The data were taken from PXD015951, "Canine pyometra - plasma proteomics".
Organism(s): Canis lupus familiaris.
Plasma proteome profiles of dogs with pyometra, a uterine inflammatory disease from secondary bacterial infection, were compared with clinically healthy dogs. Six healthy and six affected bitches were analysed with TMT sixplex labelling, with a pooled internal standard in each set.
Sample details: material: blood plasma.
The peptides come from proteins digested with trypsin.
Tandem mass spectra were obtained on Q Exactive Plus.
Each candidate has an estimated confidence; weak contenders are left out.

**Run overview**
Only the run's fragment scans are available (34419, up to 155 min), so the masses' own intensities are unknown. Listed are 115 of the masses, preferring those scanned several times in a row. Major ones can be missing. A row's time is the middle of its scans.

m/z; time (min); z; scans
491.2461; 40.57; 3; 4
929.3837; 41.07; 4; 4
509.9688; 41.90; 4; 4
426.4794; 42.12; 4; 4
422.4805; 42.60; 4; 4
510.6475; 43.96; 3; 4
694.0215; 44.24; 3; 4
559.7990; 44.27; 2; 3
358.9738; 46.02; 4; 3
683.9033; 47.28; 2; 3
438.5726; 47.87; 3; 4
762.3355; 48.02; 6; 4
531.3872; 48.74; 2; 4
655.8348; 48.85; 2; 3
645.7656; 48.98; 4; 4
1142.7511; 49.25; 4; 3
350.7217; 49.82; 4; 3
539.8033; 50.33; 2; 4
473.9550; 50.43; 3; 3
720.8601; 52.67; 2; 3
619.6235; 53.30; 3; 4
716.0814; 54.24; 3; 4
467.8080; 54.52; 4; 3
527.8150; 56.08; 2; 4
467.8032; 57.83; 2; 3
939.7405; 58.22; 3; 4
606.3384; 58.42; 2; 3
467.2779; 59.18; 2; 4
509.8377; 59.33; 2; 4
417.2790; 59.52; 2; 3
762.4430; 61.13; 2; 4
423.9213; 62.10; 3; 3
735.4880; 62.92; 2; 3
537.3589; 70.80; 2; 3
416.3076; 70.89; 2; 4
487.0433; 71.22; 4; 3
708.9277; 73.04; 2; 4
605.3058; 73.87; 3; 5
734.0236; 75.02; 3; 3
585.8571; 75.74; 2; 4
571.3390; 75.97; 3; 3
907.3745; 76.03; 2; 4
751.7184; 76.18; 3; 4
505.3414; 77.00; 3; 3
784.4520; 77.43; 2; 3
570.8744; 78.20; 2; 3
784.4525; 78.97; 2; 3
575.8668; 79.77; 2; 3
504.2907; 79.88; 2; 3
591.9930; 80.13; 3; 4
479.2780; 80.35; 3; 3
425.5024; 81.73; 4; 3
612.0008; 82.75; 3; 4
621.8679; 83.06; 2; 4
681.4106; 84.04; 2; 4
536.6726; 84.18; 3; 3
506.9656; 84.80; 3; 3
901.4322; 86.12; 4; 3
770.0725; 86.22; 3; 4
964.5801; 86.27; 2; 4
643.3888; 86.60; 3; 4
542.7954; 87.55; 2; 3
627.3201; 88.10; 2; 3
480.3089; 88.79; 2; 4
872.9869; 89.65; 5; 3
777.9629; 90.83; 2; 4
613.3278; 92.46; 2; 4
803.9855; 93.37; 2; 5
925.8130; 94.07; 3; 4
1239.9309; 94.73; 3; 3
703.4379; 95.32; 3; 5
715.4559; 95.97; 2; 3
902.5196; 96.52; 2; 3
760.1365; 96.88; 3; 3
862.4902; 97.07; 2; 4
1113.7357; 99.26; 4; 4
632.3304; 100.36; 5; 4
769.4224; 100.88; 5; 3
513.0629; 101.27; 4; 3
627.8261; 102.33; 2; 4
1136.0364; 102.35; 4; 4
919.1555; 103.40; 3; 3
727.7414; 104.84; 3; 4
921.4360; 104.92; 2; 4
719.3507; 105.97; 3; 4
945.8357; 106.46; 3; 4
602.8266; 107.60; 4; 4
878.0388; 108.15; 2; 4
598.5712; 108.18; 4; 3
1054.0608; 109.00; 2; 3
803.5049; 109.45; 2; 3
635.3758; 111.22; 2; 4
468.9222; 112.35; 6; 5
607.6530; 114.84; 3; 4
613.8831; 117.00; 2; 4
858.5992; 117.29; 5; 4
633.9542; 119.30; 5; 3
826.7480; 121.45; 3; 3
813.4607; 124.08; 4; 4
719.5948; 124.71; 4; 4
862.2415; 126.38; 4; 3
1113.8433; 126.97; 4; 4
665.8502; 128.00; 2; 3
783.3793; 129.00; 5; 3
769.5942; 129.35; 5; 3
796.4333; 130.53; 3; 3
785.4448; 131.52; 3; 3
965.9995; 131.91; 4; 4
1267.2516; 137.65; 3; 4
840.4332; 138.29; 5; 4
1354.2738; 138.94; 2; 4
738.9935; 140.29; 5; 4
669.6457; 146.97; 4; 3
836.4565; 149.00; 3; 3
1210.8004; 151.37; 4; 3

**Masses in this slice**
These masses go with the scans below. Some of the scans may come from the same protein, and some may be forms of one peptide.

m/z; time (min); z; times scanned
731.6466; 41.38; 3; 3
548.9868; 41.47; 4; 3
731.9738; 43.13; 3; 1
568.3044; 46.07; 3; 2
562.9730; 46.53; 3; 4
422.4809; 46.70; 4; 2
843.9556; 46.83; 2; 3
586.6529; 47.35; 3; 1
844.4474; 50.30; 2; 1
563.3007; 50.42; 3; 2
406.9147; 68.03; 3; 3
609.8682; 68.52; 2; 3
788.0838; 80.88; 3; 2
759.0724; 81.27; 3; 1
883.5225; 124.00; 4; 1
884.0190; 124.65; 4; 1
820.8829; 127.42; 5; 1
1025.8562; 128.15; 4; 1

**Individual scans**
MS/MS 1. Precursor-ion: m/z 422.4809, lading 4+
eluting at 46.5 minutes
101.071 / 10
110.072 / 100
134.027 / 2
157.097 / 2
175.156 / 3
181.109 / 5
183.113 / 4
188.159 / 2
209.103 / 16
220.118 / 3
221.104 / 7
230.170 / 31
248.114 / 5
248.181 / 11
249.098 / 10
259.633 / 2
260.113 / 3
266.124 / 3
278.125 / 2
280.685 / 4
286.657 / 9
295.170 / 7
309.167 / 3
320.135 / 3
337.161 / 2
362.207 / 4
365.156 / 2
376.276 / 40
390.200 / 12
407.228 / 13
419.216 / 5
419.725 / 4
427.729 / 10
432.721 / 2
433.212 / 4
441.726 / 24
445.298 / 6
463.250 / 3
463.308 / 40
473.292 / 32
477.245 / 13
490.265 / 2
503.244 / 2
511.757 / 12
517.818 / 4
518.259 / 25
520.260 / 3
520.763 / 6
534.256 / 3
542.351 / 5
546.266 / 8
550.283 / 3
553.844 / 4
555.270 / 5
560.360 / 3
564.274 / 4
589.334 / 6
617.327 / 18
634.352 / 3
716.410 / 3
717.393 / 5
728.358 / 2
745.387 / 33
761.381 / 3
ID: (+229.16)-C(+57.02)QVQHASSPSK(+229.16)
Match probability: 0.99
Source protein: Ig-like domain-containing protein (A0A8C0Q611)
Peak labels: 101.071 = Imm-Q | 110.072 = Imm-H | 181.109 = internal-HA-CO | 209.103 = internal-HA | 230.170 = whole tag | 266.124 = internal-QH | 280.685 = y3 2+ | 337.161 = internal-QHA | 362.207 = a1 | 376.276 = y1 | 390.200 = b1 | 432.721 = b5-H2O 2+ | 433.212 = b5-NH3 2+ | 441.726 = b5 2+ | 445.298 = y2-H2O | 463.250 = y7-NH3 2+ | 463.308 = y2 | 477.245 = b6 2+ | 490.265 = a2 | 511.757 = b7-H2O 2+ | 518.259 = b2 | 520.763 = b7 2+ | 542.351 = y3-H2O | 555.270 = b8-H2O 2+ | 560.360 = y3 | 564.274 = b8 2+ | 589.334 = a3 | 617.327 = b3 | 716.410 = y5-H2O | 717.393 = y5-NH3 | 728.358 = b4-NH3 | 745.387 = b4

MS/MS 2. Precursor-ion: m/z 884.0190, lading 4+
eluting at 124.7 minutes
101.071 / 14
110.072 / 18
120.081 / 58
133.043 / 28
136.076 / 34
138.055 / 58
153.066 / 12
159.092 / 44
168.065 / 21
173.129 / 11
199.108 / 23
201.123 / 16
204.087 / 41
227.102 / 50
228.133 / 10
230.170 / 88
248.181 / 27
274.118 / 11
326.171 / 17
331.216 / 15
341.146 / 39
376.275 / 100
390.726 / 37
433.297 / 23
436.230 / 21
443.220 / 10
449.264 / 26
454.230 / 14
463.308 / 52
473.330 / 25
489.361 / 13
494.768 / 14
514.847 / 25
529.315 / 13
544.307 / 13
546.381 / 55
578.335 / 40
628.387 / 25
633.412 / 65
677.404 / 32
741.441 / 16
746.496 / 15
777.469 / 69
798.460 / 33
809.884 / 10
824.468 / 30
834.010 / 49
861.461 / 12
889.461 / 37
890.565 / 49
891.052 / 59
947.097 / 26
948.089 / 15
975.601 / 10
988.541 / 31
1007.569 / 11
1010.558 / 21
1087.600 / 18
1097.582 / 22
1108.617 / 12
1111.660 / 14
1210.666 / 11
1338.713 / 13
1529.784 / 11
ID: (+229.16)-LSLQK(+229.16)PALEDLLLGSNASLTC(+57.02)TLSGLK(+229.16) via the M+3 peak
Match probability: 0.95
Other possibilities: (+229.16)-LSLQK(+229.16)PALEDLLLGSN(+0.98)ASLTC(+57.02)TLSGLK(+229.16) via the M+2 peak (0.05)
The extra dalton could be deamidation or an isotope peak.
Source protein: Ig-like domain-containing protein (A0A8C0Q611)
Peak labels (best match): 101.071 = Imm-Q | 133.043 = Imm-C(cam) | 230.170 = whole tag | 376.275 = y1 | 489.361 = y2 | 514.847 = b5 2+ | 546.381 = y3 | 633.412 = y4 | 746.496 = y5 | 777.469 = b10 2+ | 834.010 = b11 2+ | 947.097 = b13 2+ | 975.601 = b14 2+ | 1007.569 = y7 | 1108.617 = y8 | 1111.660 = b17 2+

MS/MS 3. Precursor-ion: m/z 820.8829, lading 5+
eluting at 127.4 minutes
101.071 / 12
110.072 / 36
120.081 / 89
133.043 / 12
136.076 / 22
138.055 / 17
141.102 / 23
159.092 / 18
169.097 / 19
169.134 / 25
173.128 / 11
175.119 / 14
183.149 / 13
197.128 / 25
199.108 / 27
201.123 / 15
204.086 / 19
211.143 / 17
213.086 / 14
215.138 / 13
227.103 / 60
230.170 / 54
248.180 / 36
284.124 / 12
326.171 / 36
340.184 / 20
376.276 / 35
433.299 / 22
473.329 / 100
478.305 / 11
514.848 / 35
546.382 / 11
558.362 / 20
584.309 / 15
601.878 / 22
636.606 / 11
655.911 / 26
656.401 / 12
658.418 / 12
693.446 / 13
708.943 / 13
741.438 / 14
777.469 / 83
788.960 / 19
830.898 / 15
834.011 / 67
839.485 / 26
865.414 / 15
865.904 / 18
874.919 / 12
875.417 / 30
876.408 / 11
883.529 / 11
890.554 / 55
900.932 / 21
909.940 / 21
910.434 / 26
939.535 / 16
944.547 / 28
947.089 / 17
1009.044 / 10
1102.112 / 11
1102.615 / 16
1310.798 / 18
ID: (+229.16)-LSLQK(+229.16)PALEDLLLGSNASLTC(+57.02)TLSGLK(+229.16)DPK(+229.16) via the M+1 peak
Match probability: 0.55
Other possibilities: (+229.16)-LSLQK(+229.16)PALEDLLLGSN(+0.98)ASLTC(+57.02)TLSGLK(+229.16)DPK(+229.16) (0.35)
The extra dalton could be deamidation or an isotope peak.
Source protein: Ig-like domain-containing protein (A0A8C0Q611)
Peak labels (best match): 101.071 = Imm-Q | 133.043 = Imm-C(cam) | 230.170 = whole tag | 376.276 = y1 | 473.329 = y2 | 514.848 = b5 2+ | 558.362 = y6 2+ | 601.878 = y7 2+ | 658.418 = y8 2+ | 708.943 = y9 2+ | 777.469 = b10 2+ | 788.960 = y10 2+ | 834.011 = b11 2+ | 839.485 = y11 2+ | 890.554 = b12 2+ | 939.535 = y13 2+ | 947.089 = b13 2+

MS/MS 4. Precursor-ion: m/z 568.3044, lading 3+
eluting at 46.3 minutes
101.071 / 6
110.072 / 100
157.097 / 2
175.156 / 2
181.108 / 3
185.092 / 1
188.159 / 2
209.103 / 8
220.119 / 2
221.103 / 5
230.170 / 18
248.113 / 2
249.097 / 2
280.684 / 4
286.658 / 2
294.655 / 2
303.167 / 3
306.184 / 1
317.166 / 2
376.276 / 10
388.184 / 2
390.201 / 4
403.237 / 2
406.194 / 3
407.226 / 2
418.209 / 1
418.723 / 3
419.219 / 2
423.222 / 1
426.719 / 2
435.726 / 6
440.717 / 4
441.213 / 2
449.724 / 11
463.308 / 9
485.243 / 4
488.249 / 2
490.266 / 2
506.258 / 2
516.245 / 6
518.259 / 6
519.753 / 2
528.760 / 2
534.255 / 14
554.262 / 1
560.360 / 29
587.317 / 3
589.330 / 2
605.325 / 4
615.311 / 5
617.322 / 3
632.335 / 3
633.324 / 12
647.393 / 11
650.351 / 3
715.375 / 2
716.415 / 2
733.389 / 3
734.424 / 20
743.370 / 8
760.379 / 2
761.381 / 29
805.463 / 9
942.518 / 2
ID: unassigned

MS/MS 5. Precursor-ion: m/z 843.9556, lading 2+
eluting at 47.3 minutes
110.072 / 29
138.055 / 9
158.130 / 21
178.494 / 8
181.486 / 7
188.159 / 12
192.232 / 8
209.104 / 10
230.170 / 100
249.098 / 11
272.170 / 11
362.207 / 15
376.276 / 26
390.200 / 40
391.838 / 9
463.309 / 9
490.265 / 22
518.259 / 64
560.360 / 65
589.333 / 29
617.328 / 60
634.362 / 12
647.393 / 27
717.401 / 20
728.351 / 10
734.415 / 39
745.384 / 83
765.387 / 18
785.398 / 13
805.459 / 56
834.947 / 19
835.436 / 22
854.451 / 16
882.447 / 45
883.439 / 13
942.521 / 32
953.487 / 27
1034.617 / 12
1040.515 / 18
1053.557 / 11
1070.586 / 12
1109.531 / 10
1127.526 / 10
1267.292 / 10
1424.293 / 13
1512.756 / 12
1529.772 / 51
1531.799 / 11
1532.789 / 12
Same neutral mass as scan 1, in a different charge state. The peaks in common include scan 1's b1, b2, b3, b4, y1, y2 and y3.
ID: (+229.16)-C(+57.02)QVQHASSPSK(+229.16)
Match probability: 0.99
Source protein: Ig-like domain-containing protein (A0A8C0Q611)
Peak labels: 110.072 = Imm-H | 209.104 = internal-HA | 230.170 = whole tag | 362.207 = a1 | 376.276 = y1 | 390.200 = b1 | 463.309 = y2 | 490.265 = a2 | 518.259 = b2 | 560.360 = y3 | 589.333 = a3 | 617.328 = b3 | 647.393 = y4 | 717.401 = y5-NH3 | 728.351 = b4-NH3 | 734.415 = y5 | 745.384 = b4 | 805.459 = y6 | 834.947 = p-H2O 2+ | 835.436 = p-NH3 2+ | 854.451 = a5 | 882.447 = b5 | 942.521 = y7 | 953.487 = b6 | 1040.515 = b7 | 1053.557 = y8-NH3 | 1070.586 = y8 | 1109.531 = b8-H2O

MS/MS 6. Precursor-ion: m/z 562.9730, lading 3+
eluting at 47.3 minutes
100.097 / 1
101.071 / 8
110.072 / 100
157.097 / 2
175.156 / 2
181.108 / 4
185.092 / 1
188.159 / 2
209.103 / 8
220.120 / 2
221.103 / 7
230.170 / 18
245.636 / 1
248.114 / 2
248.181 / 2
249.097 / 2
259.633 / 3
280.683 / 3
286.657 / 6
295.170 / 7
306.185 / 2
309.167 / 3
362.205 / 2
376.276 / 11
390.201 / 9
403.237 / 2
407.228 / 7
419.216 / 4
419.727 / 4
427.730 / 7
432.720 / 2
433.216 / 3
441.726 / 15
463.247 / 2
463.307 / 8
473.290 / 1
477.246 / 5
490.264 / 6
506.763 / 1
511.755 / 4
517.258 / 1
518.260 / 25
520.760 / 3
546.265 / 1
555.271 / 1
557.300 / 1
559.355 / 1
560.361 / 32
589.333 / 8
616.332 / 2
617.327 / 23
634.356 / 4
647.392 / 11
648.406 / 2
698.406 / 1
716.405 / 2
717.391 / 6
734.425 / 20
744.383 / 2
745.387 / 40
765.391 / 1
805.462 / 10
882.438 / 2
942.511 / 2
The same neutral mass as scan 5, at another charge and at about the same time. Recurring here: that scan's b4, b5, y1, y2, y3, y4, y5 and y6.
ID: (+229.16)-C(+57.02)QVQHASSPSK(+229.16)
Match probability: 0.99
Source protein: Ig-like domain-containing protein (A0A8C0Q611)
Peak labels: 101.071 = Imm-Q | 110.072 = Imm-H | 157.097 = internal-SP-CO | 181.108 = internal-HA-CO | 185.092 = internal-SP | 209.103 = internal-HA | 230.170 = whole tag | 280.683 = y3 2+ | 362.205 = a1 | 376.276 = y1 | 390.201 = b1 | 403.237 = y6 2+ | 432.720 = b5-H2O 2+ | 433.216 = b5-NH3 2+ | 441.726 = b5 2+ | 463.247 = y7-NH3 2+ | 463.307 = y2 | 477.246 = b6 2+ | 490.264 = a2 | 511.755 = b7-H2O 2+ | 518.260 = b2 | 520.760 = b7 2+ | 555.271 = b8-H2O 2+ | 557.300 = p-NH3 3+ | 560.361 = y3 | 589.333 = a3 | 617.327 = b3 | 647.392 = y4 | 717.391 = a4 | 734.425 = y5 | 745.387 = b4 | 805.462 = y6 | 882.438 = b5

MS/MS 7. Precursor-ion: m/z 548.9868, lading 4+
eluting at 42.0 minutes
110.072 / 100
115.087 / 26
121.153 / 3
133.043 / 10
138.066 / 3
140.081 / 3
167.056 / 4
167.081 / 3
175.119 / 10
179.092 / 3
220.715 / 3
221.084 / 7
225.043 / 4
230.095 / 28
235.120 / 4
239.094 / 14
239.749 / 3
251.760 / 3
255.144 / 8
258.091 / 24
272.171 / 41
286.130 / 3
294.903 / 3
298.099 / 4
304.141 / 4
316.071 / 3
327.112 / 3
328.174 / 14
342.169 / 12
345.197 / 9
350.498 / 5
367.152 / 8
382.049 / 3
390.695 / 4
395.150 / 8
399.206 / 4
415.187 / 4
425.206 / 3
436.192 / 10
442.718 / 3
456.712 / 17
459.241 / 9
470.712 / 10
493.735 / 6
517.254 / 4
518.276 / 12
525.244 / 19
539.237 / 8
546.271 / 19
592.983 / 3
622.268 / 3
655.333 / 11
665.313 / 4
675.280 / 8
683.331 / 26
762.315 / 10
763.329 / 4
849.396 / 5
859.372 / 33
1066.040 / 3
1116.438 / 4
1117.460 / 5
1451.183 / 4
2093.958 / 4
ID: (+229.16)-DNSHPC(+57.02)HPC(+57.02)PSC(+57.02)NEPR
Match probability: 0.99
Source protein: Ig-like domain-containing protein (A0A8C0Q611)
Peak labels: 110.072 = Imm-H | 133.043 = Imm-C(cam) | 175.119 = y1 | 230.095 = internal-PC(+57.02)-CO | 235.120 = internal-HP | 255.144 = y2-NH3 | 258.091 = internal-PC(+57.02) | 272.171 = y2 | 298.099 = internal-C(+57.02)H | 342.169 = b4 2+ | 345.197 = b1 | 390.695 = b5 2+ | 395.150 = internal-HPC(+57.02) | 436.192 = internal-NSHP | 459.241 = b2 | 470.712 = b6 2+ | 518.276 = a3 | 539.237 = b7 2+ | 546.271 = b3 | 655.333 = a4 | 665.313 = b4-H2O | 675.280 = y5 | 683.331 = b4 | 762.315 = y6 | 859.372 = y7

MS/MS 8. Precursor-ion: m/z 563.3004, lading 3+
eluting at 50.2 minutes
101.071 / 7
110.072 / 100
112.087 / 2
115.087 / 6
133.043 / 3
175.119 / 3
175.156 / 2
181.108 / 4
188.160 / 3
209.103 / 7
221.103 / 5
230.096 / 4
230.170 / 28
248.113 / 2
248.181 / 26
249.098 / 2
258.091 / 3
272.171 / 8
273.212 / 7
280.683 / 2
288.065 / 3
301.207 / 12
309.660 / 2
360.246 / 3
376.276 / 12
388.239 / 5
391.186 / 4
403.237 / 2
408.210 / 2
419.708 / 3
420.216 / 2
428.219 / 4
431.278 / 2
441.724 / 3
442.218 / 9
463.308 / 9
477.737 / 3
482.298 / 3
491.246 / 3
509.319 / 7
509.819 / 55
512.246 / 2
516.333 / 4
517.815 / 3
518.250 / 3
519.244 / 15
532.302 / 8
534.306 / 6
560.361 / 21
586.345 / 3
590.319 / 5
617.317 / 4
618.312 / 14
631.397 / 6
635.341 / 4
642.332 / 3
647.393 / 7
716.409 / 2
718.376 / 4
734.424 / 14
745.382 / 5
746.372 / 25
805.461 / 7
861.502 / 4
Relative to scan 6, this peptide measures about 0.98 Da heavier. The peaks in common include that scan's y1, y2, y3, y3 2+, y4, y5, y6 and y6 2+. Shifted by that mass, divided by the ion's charge: scan 6's b2 to 519.244, b3 to 618.312, b4 to 746.372, b5 2+ to 442.218, b6 2+ to 477.737.
ID: (+229.16)-C(+57.02)Q(+0.98)VQHASSPSK(+229.16)
Match probability: 0.99
Source protein: Ig-like domain-containing protein (A0A8C0Q611)
Peak labels: 101.071 = Imm-Q | 110.072 = Imm-H | 133.043 = Imm-C(cam) | 181.108 = internal-HA-CO | 209.103 = internal-HA | 230.170 = whole tag | 272.171 = y3-NH3 2+ | 280.683 = y3 2+ | 376.276 = y1 | 403.237 = y6 2+ | 442.218 = b5 2+ | 463.308 = y2 | 477.737 = b6 2+ | 491.246 = a2 | 512.246 = b7-H2O 2+ | 519.244 = b2 | 560.361 = y3 | 590.319 = a3 | 618.312 = b3 | 647.393 = y4 | 716.409 = y5-H2O | 718.376 = a4 | 734.424 = y5 | 746.372 = b4 | 805.461 = y6

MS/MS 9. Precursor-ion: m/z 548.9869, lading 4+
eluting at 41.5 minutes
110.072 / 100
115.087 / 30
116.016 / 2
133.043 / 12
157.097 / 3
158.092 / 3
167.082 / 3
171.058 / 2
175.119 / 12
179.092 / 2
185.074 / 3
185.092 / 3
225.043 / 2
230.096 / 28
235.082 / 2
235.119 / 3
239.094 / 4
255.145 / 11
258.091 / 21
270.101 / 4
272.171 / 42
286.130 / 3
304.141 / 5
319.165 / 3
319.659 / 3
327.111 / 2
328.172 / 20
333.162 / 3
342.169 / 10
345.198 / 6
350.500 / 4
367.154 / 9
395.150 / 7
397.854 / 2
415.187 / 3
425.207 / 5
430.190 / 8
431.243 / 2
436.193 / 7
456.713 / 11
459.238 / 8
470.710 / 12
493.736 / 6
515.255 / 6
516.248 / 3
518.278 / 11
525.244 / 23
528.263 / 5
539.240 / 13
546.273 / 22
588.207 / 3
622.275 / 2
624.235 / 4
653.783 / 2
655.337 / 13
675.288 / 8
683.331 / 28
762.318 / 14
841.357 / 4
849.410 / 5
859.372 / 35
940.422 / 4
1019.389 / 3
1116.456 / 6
The same precursor as scan 7. The peaks in common include that scan's b4 2+, b6 2+, b7 2+, y1, y2, y5, y6 and y7.
ID: (+229.16)-DNSHPC(+57.02)HPC(+57.02)PSC(+57.02)NEPR
Match probability: 0.99
Source protein: Ig-like domain-containing protein (A0A8C0Q611)
Peak labels: 110.072 = Imm-H | 133.043 = Imm-C(cam) | 157.097 = internal-PS-CO | 158.092 = y1-NH3 | 167.082 = internal-PS-H2O | 175.119 = y1 | 185.092 = internal-PS | 230.096 = internal-PC(+57.02)-CO | 235.119 = internal-HP | 255.145 = y2-NH3 | 258.091 = internal-PC(+57.02) | 272.171 = y2 | 333.162 = b4-H2O 2+ | 342.169 = b4 2+ | 345.198 = b1 | 395.150 = internal-HPC(+57.02) | 430.190 = y7 2+ | 431.243 = a2 | 436.193 = internal-NSHP | 459.238 = b2 | 470.710 = b6 2+ | 515.255 = y4 | 518.278 = a3 | 528.263 = b3-H2O | 539.240 = b7 2+ | 546.273 = b3 | 588.207 = internal-PSC(+57.02)NE | 655.337 = a4 | 675.288 = y5 | 683.331 = b4 | 762.318 = y6 | 841.357 = y7-H2O | 859.372 = y7 | 940.422 = b6 | 1116.456 = y9

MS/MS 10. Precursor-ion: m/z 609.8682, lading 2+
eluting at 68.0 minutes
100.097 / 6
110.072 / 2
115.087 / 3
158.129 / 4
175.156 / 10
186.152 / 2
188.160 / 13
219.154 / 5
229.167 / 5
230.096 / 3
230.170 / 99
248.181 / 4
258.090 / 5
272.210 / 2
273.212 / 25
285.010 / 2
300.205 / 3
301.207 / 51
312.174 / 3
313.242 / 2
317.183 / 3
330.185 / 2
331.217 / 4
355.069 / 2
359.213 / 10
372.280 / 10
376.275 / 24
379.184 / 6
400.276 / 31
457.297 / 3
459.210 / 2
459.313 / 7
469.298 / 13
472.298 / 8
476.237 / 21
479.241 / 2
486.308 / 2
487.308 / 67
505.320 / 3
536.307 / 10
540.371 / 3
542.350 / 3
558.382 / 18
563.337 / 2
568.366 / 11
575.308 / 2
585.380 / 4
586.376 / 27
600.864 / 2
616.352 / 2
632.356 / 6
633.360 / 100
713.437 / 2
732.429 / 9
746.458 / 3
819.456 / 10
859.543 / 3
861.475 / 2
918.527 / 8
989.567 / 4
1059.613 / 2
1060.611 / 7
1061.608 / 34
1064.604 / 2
ID: (+229.16)-AVSVPC(+57.02)K(+229.16)
Match probability: 0.99
Source protein: Ig-like domain-containing protein (A0A8C0Q611)
Peak labels: 230.096 = internal-PC(+57.02)-CO | 230.170 = whole tag | 258.090 = internal-PC(+57.02) | 273.212 = a1 | 301.207 = b1 | 372.280 = a2 | 376.275 = y1 | 400.276 = b2 | 459.313 = a3 | 469.298 = b3-H2O | 487.308 = b3 | 536.307 = y2 | 558.382 = a4 | 568.366 = b4-H2O | 586.376 = b4 | 600.864 = p-H2O 2+ | 633.360 = y3 | 732.429 = y4 | 819.456 = y5 | 918.527 = y6

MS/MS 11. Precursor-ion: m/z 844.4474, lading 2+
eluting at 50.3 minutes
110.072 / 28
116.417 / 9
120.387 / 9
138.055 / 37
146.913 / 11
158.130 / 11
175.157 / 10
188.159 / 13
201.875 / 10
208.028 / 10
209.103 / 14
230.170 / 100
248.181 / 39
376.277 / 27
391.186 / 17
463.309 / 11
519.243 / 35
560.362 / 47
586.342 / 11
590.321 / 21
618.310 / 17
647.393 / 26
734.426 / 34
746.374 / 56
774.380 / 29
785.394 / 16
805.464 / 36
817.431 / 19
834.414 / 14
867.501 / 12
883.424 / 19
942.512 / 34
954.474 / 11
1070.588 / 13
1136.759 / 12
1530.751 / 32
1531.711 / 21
The same neutral mass as scan 8, in a different charge state and at about the same time. The peaks in common include that scan's b3, b4, y1, y2, y3, y4, y5 and y6.
ID: (+229.16)-C(+57.02)Q(+0.98)VQHASSPSK(+229.16)
Match probability: 0.99
Source protein: Ig-like domain-containing protein (A0A8C0Q611)
Peak labels: 110.072 = Imm-H | 209.103 = internal-HA | 230.170 = whole tag | 376.277 = y1 | 463.309 = y2 | 519.243 = b2 | 560.362 = y3 | 590.321 = a3 | 618.310 = b3 | 647.393 = y4 | 734.426 = y5 | 746.374 = b4 | 805.464 = y6 | 883.424 = b5 | 942.512 = y7 | 954.474 = b6 | 1070.588 = y8

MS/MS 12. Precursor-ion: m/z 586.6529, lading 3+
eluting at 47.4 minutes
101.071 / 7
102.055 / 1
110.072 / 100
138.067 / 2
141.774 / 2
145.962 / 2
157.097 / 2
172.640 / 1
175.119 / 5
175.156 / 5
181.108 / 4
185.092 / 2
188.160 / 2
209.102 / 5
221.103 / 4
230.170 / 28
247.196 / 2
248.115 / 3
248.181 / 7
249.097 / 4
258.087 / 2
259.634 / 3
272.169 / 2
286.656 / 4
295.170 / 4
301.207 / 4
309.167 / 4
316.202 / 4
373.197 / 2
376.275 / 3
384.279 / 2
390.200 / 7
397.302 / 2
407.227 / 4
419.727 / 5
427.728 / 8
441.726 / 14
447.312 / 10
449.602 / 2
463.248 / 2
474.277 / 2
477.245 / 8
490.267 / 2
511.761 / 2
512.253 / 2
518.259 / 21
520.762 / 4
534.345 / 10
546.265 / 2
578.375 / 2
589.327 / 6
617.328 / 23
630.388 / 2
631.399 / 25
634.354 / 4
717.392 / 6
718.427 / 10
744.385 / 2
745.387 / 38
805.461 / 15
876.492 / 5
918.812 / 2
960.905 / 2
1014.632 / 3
Compared with scan 6, the neutral mass is about 71.04 Da heavier. Shared peaks include scan 6's b1, b2, b3, b4, b5 2+, b6 2+ and b7 2+. Shifted by that mass, divided by the ion's charge: scan 6's y1 to 447.312 (y2 here), y2 to 534.345 (y3 here), y3 to 631.399 (y4 here), y3 2+ to 316.202 (y4 2+ here), y4 to 718.427 (y5 here).
ID: (+229.16)-C(+57.02)QVQHASSPSK(+229.16)A
Match probability: 0.99
Source protein: Ig-like domain-containing protein (A0A8C0Q611)
Peak labels: 101.071 = Imm-Q | 110.072 = Imm-H | 157.097 = internal-SP-CO | 181.108 = internal-HA-CO | 185.092 = internal-SP | 209.102 = internal-HA | 230.170 = whole tag | 316.202 = y4 2+ | 390.200 = b1 | 441.726 = b5 2+ | 447.312 = y2 | 477.245 = b6 2+ | 490.267 = a2 | 511.761 = b7-H2O 2+ | 512.253 = b7-NH3 2+ | 518.259 = b2 | 520.762 = b7 2+ | 534.345 = y3 | 589.327 = a3 | 617.328 = b3 | 631.399 = y4 | 717.392 = a4 | 718.427 = y5 | 745.387 = b4 | 805.461 = y6 | 876.492 = y7

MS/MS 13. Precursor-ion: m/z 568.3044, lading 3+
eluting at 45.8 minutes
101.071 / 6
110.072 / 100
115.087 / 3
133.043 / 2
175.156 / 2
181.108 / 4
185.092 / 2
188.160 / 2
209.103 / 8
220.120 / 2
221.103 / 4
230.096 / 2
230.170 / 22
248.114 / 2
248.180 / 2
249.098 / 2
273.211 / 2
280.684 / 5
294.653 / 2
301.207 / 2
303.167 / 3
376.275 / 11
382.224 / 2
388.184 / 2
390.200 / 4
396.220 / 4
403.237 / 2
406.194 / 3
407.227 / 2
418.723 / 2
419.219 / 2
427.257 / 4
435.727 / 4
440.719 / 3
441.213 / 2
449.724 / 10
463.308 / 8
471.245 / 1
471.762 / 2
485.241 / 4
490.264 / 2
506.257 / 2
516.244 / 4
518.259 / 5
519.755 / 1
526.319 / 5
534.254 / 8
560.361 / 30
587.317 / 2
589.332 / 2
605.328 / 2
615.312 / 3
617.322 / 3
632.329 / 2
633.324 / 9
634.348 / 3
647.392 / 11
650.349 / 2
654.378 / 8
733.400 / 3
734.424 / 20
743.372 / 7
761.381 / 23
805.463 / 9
ID: no peptide assigned

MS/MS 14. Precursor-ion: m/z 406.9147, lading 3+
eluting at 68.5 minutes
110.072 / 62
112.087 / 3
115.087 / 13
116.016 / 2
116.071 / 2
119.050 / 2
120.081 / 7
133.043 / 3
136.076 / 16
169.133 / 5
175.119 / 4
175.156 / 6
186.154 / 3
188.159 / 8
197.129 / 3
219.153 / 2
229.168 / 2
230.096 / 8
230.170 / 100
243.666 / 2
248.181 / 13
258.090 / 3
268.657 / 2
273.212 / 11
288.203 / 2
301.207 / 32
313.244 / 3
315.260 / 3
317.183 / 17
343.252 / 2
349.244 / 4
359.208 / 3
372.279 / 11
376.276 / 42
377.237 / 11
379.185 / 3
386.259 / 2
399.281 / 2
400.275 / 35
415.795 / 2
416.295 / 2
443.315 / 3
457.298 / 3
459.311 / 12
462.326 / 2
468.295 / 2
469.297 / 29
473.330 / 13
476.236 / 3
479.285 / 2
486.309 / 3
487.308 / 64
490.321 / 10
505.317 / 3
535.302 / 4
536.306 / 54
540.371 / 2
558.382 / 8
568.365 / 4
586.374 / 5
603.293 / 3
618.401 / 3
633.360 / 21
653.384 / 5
The same neutral mass as scan 10, in a different charge state. Recurring here: scan 10's b1, b2, b3, b4, y1, y2 and y3.
ID: (+229.16)-AVSVPC(+57.02)K(+229.16)
Match probability: 0.98
Source protein: Ig-like domain-containing protein (A0A8C0Q611)
Peak labels: 133.043 = Imm-C(cam) | 169.133 = internal-VP-CO | 197.129 = internal-VP | 230.096 = internal-PC(+57.02)-CO | 230.170 = whole tag | 258.090 = internal-PC(+57.02) | 268.657 = y2 2+ | 273.212 = a1 | 301.207 = b1 | 317.183 = y3 2+ | 372.279 = a2 | 376.276 = y1 | 400.275 = b2 | 459.311 = a3 | 469.297 = b3-H2O | 487.308 = b3 | 536.306 = y2 | 558.382 = a4 | 568.365 = b4-H2O | 586.374 = b4 | 633.360 = y3

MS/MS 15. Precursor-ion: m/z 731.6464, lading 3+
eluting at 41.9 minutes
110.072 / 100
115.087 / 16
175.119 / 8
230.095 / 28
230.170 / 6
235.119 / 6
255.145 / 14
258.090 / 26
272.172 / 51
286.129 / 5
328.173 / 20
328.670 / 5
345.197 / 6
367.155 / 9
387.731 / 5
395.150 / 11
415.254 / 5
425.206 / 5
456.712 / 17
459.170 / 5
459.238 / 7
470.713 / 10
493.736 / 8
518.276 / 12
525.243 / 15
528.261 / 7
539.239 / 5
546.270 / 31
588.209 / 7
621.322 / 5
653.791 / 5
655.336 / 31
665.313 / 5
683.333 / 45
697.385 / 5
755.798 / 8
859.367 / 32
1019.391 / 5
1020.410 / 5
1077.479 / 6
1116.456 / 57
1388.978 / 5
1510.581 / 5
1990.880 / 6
Same neutral mass as scan 7, at another charge and at about the same time. Recurring here: that scan's b2, b3, b4, b6 2+, b7 2+, y1, y2 and y7.
ID: (+229.16)-DNSHPC(+57.02)HPC(+57.02)PSC(+57.02)NEPR
Match probability: 0.99
Source protein: Ig-like domain-containing protein (A0A8C0Q611)
Peak labels: 110.072 = Imm-H | 175.119 = y1 | 230.095 = internal-PC(+57.02)-CO | 230.170 = whole tag | 235.119 = internal-HP | 255.145 = y2-NH3 | 258.090 = internal-PC(+57.02) | 272.172 = y2 | 345.197 = b1 | 395.150 = internal-HPC(+57.02) | 459.238 = b2 | 470.713 = b6 2+ | 518.276 = a3 | 528.261 = b3-H2O | 539.239 = b7 2+ | 546.270 = b3 | 588.209 = internal-PSC(+57.02)NE | 655.336 = a4 | 665.313 = b4-H2O | 683.333 = b4 | 755.798 = y12 2+ | 859.367 = y7 | 1019.391 = y8 | 1077.479 = b7 | 1116.456 = y9 | 1510.581 = y12

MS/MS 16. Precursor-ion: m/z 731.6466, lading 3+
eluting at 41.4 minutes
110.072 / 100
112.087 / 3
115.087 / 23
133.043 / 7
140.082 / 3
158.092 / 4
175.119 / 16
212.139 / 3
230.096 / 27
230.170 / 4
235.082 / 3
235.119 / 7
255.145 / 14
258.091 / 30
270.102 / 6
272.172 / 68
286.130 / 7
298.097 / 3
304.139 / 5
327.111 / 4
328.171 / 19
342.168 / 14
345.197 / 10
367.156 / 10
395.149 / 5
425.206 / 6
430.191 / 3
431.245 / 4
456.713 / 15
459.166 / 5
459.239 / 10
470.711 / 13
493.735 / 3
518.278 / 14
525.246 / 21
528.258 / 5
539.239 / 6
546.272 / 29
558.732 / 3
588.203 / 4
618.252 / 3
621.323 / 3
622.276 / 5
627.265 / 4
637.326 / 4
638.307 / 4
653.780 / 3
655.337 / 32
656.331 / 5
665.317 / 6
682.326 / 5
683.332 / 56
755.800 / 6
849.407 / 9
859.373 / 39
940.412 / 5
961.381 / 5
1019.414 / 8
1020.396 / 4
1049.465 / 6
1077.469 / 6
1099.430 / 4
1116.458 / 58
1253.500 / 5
Same neutral mass as scan 7, at another charge. Shared peaks include that scan's b3, b4, b4 2+, b6 2+, b7 2+, y1, y2 and y7.
ID: (+229.16)-DNSHPC(+57.02)HPC(+57.02)PSC(+57.02)NEPR
Match probability: 0.99
Source protein: Ig-like domain-containing protein (A0A8C0Q611)
Peak labels: 110.072 = Imm-H | 112.087 = Imm-R-NH3 | 133.043 = Imm-C(cam) | 158.092 = y1-NH3 | 175.119 = y1 | 230.096 = internal-PC(+57.02)-CO | 230.170 = whole tag | 235.119 = internal-HP | 255.145 = y2-NH3 | 258.091 = internal-PC(+57.02) | 270.102 = internal-C(+57.02)H-CO | 272.172 = y2 | 298.097 = internal-C(+57.02)H | 342.168 = b4 2+ | 345.197 = b1 | 395.149 = internal-HPC(+57.02) | 430.191 = y7 2+ | 431.245 = a2 | 459.166 = internal-PSC(+57.02)N | 459.239 = b2 | 470.711 = b6 2+ | 518.278 = a3 | 528.258 = b3-H2O | 539.239 = b7 2+ | 546.272 = b3 | 558.732 = y9 2+ | 588.203 = internal-PSC(+57.02)NE | 618.252 = y10-H2O 2+ | 627.265 = y10 2+ | 655.337 = a4 | 665.317 = b4-H2O | 683.332 = b4 | 755.800 = y12 2+ | 859.373 = y7 | 940.412 = b6 | 961.381 = b14 2+ | 1019.414 = y8 | 1077.469 = b7 | 1099.430 = y9-NH3 | 1116.458 = y9 | 1253.500 = y10

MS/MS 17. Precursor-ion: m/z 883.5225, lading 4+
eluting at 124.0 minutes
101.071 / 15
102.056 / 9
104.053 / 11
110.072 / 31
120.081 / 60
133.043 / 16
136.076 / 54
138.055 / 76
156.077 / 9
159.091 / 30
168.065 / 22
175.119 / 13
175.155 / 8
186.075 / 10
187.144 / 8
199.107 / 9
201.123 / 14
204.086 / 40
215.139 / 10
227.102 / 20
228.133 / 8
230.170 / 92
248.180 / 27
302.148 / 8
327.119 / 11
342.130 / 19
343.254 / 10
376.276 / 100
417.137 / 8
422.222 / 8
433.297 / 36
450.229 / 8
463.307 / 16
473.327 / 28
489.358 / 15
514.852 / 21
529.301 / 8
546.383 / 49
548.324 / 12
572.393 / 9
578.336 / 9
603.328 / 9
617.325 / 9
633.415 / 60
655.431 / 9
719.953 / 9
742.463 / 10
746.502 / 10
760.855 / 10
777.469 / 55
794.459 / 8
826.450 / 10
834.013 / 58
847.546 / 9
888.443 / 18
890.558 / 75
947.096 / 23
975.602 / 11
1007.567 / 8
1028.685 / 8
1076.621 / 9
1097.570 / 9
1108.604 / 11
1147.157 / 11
ID: (+229.16)-LSLQK(+229.16)PALEDLLLGSNASLTC(+57.02)TLSGLK(+229.16) via the M+1 peak
Match probability: 0.95
Source protein: Ig-like domain-containing protein (A0A8C0Q611)
Peak labels: 101.071 = Imm-Q | 102.056 = Imm-E | 133.043 = Imm-C(cam) | 230.170 = whole tag | 343.254 = b1 | 376.276 = y1 | 489.358 = y2 | 514.852 = b5 2+ | 546.383 = y3 | 633.415 = y4 | 655.431 = b8 2+ | 719.953 = b9 2+ | 746.502 = y5 | 777.469 = b10 2+ | 834.013 = b11 2+ | 847.546 = y6 | 890.558 = b12 2+ | 947.096 = b13 2+ | 975.602 = b14 2+ | 1007.567 = y7 | 1028.685 = b5 | 1108.604 = y8

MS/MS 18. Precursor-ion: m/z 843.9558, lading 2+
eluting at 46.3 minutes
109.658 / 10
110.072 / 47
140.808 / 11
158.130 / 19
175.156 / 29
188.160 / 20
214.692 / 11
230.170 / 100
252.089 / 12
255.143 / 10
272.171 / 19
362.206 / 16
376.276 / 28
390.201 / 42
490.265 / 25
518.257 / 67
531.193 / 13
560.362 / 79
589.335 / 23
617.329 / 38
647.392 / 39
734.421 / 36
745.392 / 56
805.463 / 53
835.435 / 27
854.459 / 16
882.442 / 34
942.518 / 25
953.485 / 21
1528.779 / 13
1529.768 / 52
The same neutral mass as scan 6, in a different charge state. The peaks in common include that scan's b3, b4, b5, y1, y3, y4, y5 and y6.
ID: (+229.16)-C(+57.02)QVQHASSPSK(+229.16)
Match probability: 0.99
Source protein: Ig-like domain-containing protein (A0A8C0Q611)
Peak labels: 110.072 = Imm-H | 230.170 = whole tag | 362.206 = a1 | 376.276 = y1 | 390.201 = b1 | 490.265 = a2 | 518.257 = b2 | 560.362 = y3 | 589.335 = a3 | 617.329 = b3 | 647.392 = y4 | 734.421 = y5 | 745.392 = b4 | 805.463 = y6 | 835.435 = p-NH3 2+ | 882.442 = b5 | 942.518 = y7 | 953.485 = b6

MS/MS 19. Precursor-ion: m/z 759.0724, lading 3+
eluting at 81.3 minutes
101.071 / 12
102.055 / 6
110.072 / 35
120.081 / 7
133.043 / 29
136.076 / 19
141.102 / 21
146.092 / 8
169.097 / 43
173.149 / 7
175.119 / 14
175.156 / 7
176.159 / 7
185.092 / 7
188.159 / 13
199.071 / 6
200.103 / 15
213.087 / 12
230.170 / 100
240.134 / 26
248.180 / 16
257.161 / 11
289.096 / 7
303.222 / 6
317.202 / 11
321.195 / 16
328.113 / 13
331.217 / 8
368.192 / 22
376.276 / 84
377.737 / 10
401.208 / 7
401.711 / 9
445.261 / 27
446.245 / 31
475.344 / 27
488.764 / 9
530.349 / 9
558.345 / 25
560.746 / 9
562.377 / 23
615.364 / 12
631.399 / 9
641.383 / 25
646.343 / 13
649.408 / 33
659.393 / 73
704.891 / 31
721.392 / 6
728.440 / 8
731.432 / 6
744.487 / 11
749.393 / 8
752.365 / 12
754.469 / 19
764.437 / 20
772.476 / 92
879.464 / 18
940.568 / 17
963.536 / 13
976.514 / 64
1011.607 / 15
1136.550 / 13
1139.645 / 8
ID: (+229.16)-SQLTLPAAQC(+57.02)PDDSSVK(+229.16)
Match probability: 0.99
Source protein: Ig-like domain-containing protein (A0A8C0Q611)
Peak labels: 101.071 = Imm-Q | 133.043 = Imm-C(cam) | 141.102 = internal-PA-CO | 169.097 = internal-PA | 185.092 = internal-PD-CO | 200.103 = internal-AQ | 213.087 = internal-PD | 230.170 = whole tag | 240.134 = internal-PAA | 289.096 = internal-QC(+57.02) | 317.202 = b1 | 328.113 = internal-PDD | 368.192 = internal-PAAQ | 376.276 = y1 | 445.261 = b2 | 475.344 = y2 | 488.764 = y7 2+ | 530.349 = a3 | 558.345 = b3 | 562.377 = y3 | 631.399 = y4-H2O | 641.383 = b4-H2O | 649.408 = y4 | 659.393 = b4 | 744.487 = a5 | 752.365 = y12 2+ | 754.469 = b5-H2O | 764.437 = y5 | 772.476 = b5 | 879.464 = y6 | 940.568 = b7 | 976.514 = y7 | 1011.607 = b8 | 1136.550 = y8

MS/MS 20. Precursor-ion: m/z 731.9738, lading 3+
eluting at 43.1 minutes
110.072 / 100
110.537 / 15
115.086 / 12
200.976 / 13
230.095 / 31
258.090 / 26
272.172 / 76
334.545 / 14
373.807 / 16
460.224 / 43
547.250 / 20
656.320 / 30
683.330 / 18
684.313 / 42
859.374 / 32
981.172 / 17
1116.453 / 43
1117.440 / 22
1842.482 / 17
Against scan 9, the neutral mass is about 0.98 Da heavier. Shared peaks include scan 9's y2, y7 and y9. Shifted by that mass: that scan's b2 to 460.224, b3 to 547.250, b4 to 684.313.
ID: (+229.16)-DN(+0.98)SHPC(+57.02)HPC(+57.02)PSC(+57.02)NEPR
Match probability: 0.90
Source protein: Ig-like domain-containing protein (A0A8C0Q611)
Peak labels: 110.072 = Imm-H | 230.095 = internal-PC(+57.02)-CO | 258.090 = internal-PC(+57.02) | 272.172 = y2 | 460.224 = b2 | 547.250 = b3 | 656.320 = a4 | 684.313 = b4 | 859.374 = y7 | 1116.453 = y9

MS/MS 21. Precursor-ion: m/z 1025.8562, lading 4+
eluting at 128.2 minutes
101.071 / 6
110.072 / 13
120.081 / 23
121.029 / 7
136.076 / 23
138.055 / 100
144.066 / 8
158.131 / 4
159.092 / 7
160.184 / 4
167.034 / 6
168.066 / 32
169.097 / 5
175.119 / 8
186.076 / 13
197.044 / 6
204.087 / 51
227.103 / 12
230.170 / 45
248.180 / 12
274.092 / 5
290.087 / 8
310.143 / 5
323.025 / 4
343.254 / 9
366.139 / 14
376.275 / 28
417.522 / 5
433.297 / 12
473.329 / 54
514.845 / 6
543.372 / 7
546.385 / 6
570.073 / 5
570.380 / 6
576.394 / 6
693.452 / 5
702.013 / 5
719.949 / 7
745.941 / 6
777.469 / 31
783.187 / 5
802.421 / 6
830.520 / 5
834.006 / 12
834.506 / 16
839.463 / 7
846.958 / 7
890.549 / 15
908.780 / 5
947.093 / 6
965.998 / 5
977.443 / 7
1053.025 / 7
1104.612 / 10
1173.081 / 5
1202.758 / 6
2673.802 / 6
ID: (+229.16)-LSLQK(+229.16)PALEDLLLGSNASLTC(+57.02)TLSGLK(+229.16)DPK(+229.16) via the M+1 peak
Match probability: 0.85
Other possibilities: (+229.16)-LSLQK(+229.16)PALEDLLLGSN(+0.98)ASLTC(+57.02)TLSGLK(+229.16)DPK(+229.16) (0.05)
The extra dalton could be deamidation or an isotope peak.
Source protein: Ig-like domain-containing protein (A0A8C0Q611)
Peak labels (best match): 101.071 = Imm-Q | 230.170 = whole tag | 343.254 = b1 | 376.275 = y1 | 473.329 = y2 | 514.845 = b5 2+ | 543.372 = b3 | 719.949 = b9 2+ | 777.469 = b10 2+ | 834.006 = b11 2+ | 834.506 = b11 2+ M+1 | 890.549 = b12 2+ | 947.093 = b13 2+ | 1202.758 = y7

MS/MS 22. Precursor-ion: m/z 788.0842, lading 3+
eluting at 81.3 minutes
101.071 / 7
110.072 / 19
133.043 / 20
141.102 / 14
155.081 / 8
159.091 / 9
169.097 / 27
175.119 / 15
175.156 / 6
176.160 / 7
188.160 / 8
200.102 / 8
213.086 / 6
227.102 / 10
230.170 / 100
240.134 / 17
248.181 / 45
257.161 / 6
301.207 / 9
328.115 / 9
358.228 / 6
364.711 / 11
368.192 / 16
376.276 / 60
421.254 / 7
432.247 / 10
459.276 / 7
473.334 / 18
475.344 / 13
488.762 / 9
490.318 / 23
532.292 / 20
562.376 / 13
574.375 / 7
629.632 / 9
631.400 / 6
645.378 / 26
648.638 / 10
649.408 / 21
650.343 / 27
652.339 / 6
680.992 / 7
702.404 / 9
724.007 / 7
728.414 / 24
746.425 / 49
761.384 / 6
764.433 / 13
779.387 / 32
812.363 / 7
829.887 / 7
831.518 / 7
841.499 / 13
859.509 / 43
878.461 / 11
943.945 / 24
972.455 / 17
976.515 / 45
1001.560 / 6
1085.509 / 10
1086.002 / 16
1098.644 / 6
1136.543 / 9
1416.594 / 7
Compared with scan 19, the neutral mass is about 87.04 Da heavier. Shared peaks include that scan's y1, y2, y3, y4, y5, y7, y7 2+ and y8. Shifted by that mass: that scan's b2 to 532.292 (b3 here), b3 to 645.378 (b4 here), b4 to 746.425 (b5 here), b5 to 859.509 (b6 here), b8 to 1098.644 (b9 here).
ID: (+229.16)-SSQLTLPAAQC(+57.02)PDDSSVK(+229.16)
Match probability: 0.99
Source protein: Ig-like domain-containing protein (A0A8C0Q611)
Peak labels: 101.071 = Imm-Q | 133.043 = Imm-C(cam) | 230.170 = whole tag | 240.134 = internal-PAA | 328.115 = internal-PDD | 368.192 = internal-PAAQ | 376.276 = y1 | 475.344 = y2 | 488.762 = y7 2+ | 532.292 = b3 | 562.376 = y3 | 631.400 = y4-H2O | 645.378 = b4 | 649.408 = y4 | 728.414 = b5-H2O | 746.425 = b5 | 764.433 = y5 | 831.518 = a6 | 841.499 = b6-H2O | 859.509 = b6 | 976.515 = y7 | 1098.644 = b9 | 1136.543 = y8

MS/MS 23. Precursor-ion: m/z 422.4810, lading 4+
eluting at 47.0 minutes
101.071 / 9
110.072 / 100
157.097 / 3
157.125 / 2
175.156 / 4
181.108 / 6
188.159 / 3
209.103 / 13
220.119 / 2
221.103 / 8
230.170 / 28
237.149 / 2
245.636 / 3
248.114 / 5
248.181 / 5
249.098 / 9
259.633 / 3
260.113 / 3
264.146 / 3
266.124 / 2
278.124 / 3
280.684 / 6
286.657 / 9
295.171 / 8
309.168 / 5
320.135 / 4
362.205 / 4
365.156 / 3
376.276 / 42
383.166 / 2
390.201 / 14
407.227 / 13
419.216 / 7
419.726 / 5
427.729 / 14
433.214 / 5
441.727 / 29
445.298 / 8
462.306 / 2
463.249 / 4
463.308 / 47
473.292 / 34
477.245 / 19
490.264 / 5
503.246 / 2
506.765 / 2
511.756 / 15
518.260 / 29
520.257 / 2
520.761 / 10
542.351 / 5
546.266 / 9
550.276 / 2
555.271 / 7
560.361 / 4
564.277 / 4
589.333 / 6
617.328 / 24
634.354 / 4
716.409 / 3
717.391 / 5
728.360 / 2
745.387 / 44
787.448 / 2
The same precursor as scan 1. The peaks in common include scan 1's b5 2+, b6 2+, b7 2+, b8 2+, y1, y2, y3 and y3 2+.
ID: (+229.16)-C(+57.02)QVQHASSPSK(+229.16)
Match probability: 0.99
Source protein: Ig-like domain-containing protein (A0A8C0Q611)
Peak labels: 101.071 = Imm-Q | 110.072 = Imm-H | 181.108 = internal-HA-CO | 209.103 = internal-HA | 230.170 = whole tag | 266.124 = internal-QH | 280.684 = y3 2+ | 362.205 = a1 | 376.276 = y1 | 383.166 = internal-HASS | 390.201 = b1 | 433.214 = b5-NH3 2+ | 441.727 = b5 2+ | 445.298 = y2-H2O | 463.249 = y7-NH3 2+ | 463.308 = y2 | 477.245 = b6 2+ | 490.264 = a2 | 511.756 = b7-H2O 2+ | 518.260 = b2 | 520.761 = b7 2+ | 542.351 = y3-H2O | 555.271 = b8-H2O 2+ | 560.361 = y3 | 564.277 = b8 2+ | 589.333 = a3 | 617.328 = b3 | 716.409 = y5-H2O | 717.391 = a4 | 728.360 = b4-NH3 | 745.387 = b4 | 787.448 = y6-H2O

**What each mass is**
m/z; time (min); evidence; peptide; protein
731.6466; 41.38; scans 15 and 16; (+229.16)-DNSHPC(+57.02)HPC(+57.02)PSC(+57.02)NEPR; Ig-like domain-containing protein (A0A8C0Q611)
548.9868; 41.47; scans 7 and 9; (+229.16)-DNSHPC(+57.02)HPC(+57.02)PSC(+57.02)NEPR; Ig-like domain-containing protein (A0A8C0Q611)
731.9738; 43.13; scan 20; (+229.16)-DN(+0.98)SHPC(+57.02)HPC(+57.02)PSC(+57.02)NEPR; Ig-like domain-containing protein (A0A8C0Q611)
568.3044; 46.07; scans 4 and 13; unassigned; -
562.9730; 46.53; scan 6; (+229.16)-C(+57.02)QVQHASSPSK(+229.16); Ig-like domain-containing protein (A0A8C0Q611)
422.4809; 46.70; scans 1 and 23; (+229.16)-C(+57.02)QVQHASSPSK(+229.16); Ig-like domain-containing protein (A0A8C0Q611)
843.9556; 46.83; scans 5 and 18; (+229.16)-C(+57.02)QVQHASSPSK(+229.16); Ig-like domain-containing protein (A0A8C0Q611)
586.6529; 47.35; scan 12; (+229.16)-C(+57.02)QVQHASSPSK(+229.16)A; Ig-like domain-containing protein (A0A8C0Q611)
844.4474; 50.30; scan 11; (+229.16)-C(+57.02)Q(+0.98)VQHASSPSK(+229.16); Ig-like domain-containing protein (A0A8C0Q611)
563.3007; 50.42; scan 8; (+229.16)-C(+57.02)Q(+0.98)VQHASSPSK(+229.16); Ig-like domain-containing protein (A0A8C0Q611)
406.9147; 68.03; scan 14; (+229.16)-AVSVPC(+57.02)K(+229.16); Ig-like domain-containing protein (A0A8C0Q611)
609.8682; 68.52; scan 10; (+229.16)-AVSVPC(+57.02)K(+229.16); Ig-like domain-containing protein (A0A8C0Q611)
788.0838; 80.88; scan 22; (+229.16)-SSQLTLPAAQC(+57.02)PDDSSVK(+229.16); Ig-like domain-containing protein (A0A8C0Q611)
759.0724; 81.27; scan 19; (+229.16)-SQLTLPAAQC(+57.02)PDDSSVK(+229.16); Ig-like domain-containing protein (A0A8C0Q611)
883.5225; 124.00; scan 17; (+229.16)-LSLQK(+229.16)PALEDLLLGSNASLTC(+57.02)TLSGLK(+229.16) via the M+1 peak; Ig-like domain-containing protein (A0A8C0Q611)
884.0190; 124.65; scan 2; (+229.16)-LSLQK(+229.16)PALEDLLLGSNASLTC(+57.02)TLSGLK(+229.16) via the M+3 peak; Ig-like domain-containing protein (A0A8C0Q611)
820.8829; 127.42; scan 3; (+229.16)-LSLQK(+229.16)PALEDLLLGSNASLTC(+57.02)TLSGLK(+229.16)DPK(+229.16) via the M+1 peak (uncertain); Ig-like domain-containing protein (A0A8C0Q611)
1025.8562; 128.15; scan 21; (+229.16)-LSLQK(+229.16)PALEDLLLGSNASLTC(+57.02)TLSGLK(+229.16)DPK(+229.16) via the M+1 peak; Ig-like domain-containing protein (A0A8C0Q611)

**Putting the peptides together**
- Scans 1, 2, 3, 5, 6, 7, 8, 9, 10, 11, 12, 14, 15, 16, 17, 18, 19, 20, 21, 22 and 23: 8 peptides of Ig-like domain-containing protein (A0A8C0Q611). These scans cover residues 175-256 of its 452 residues.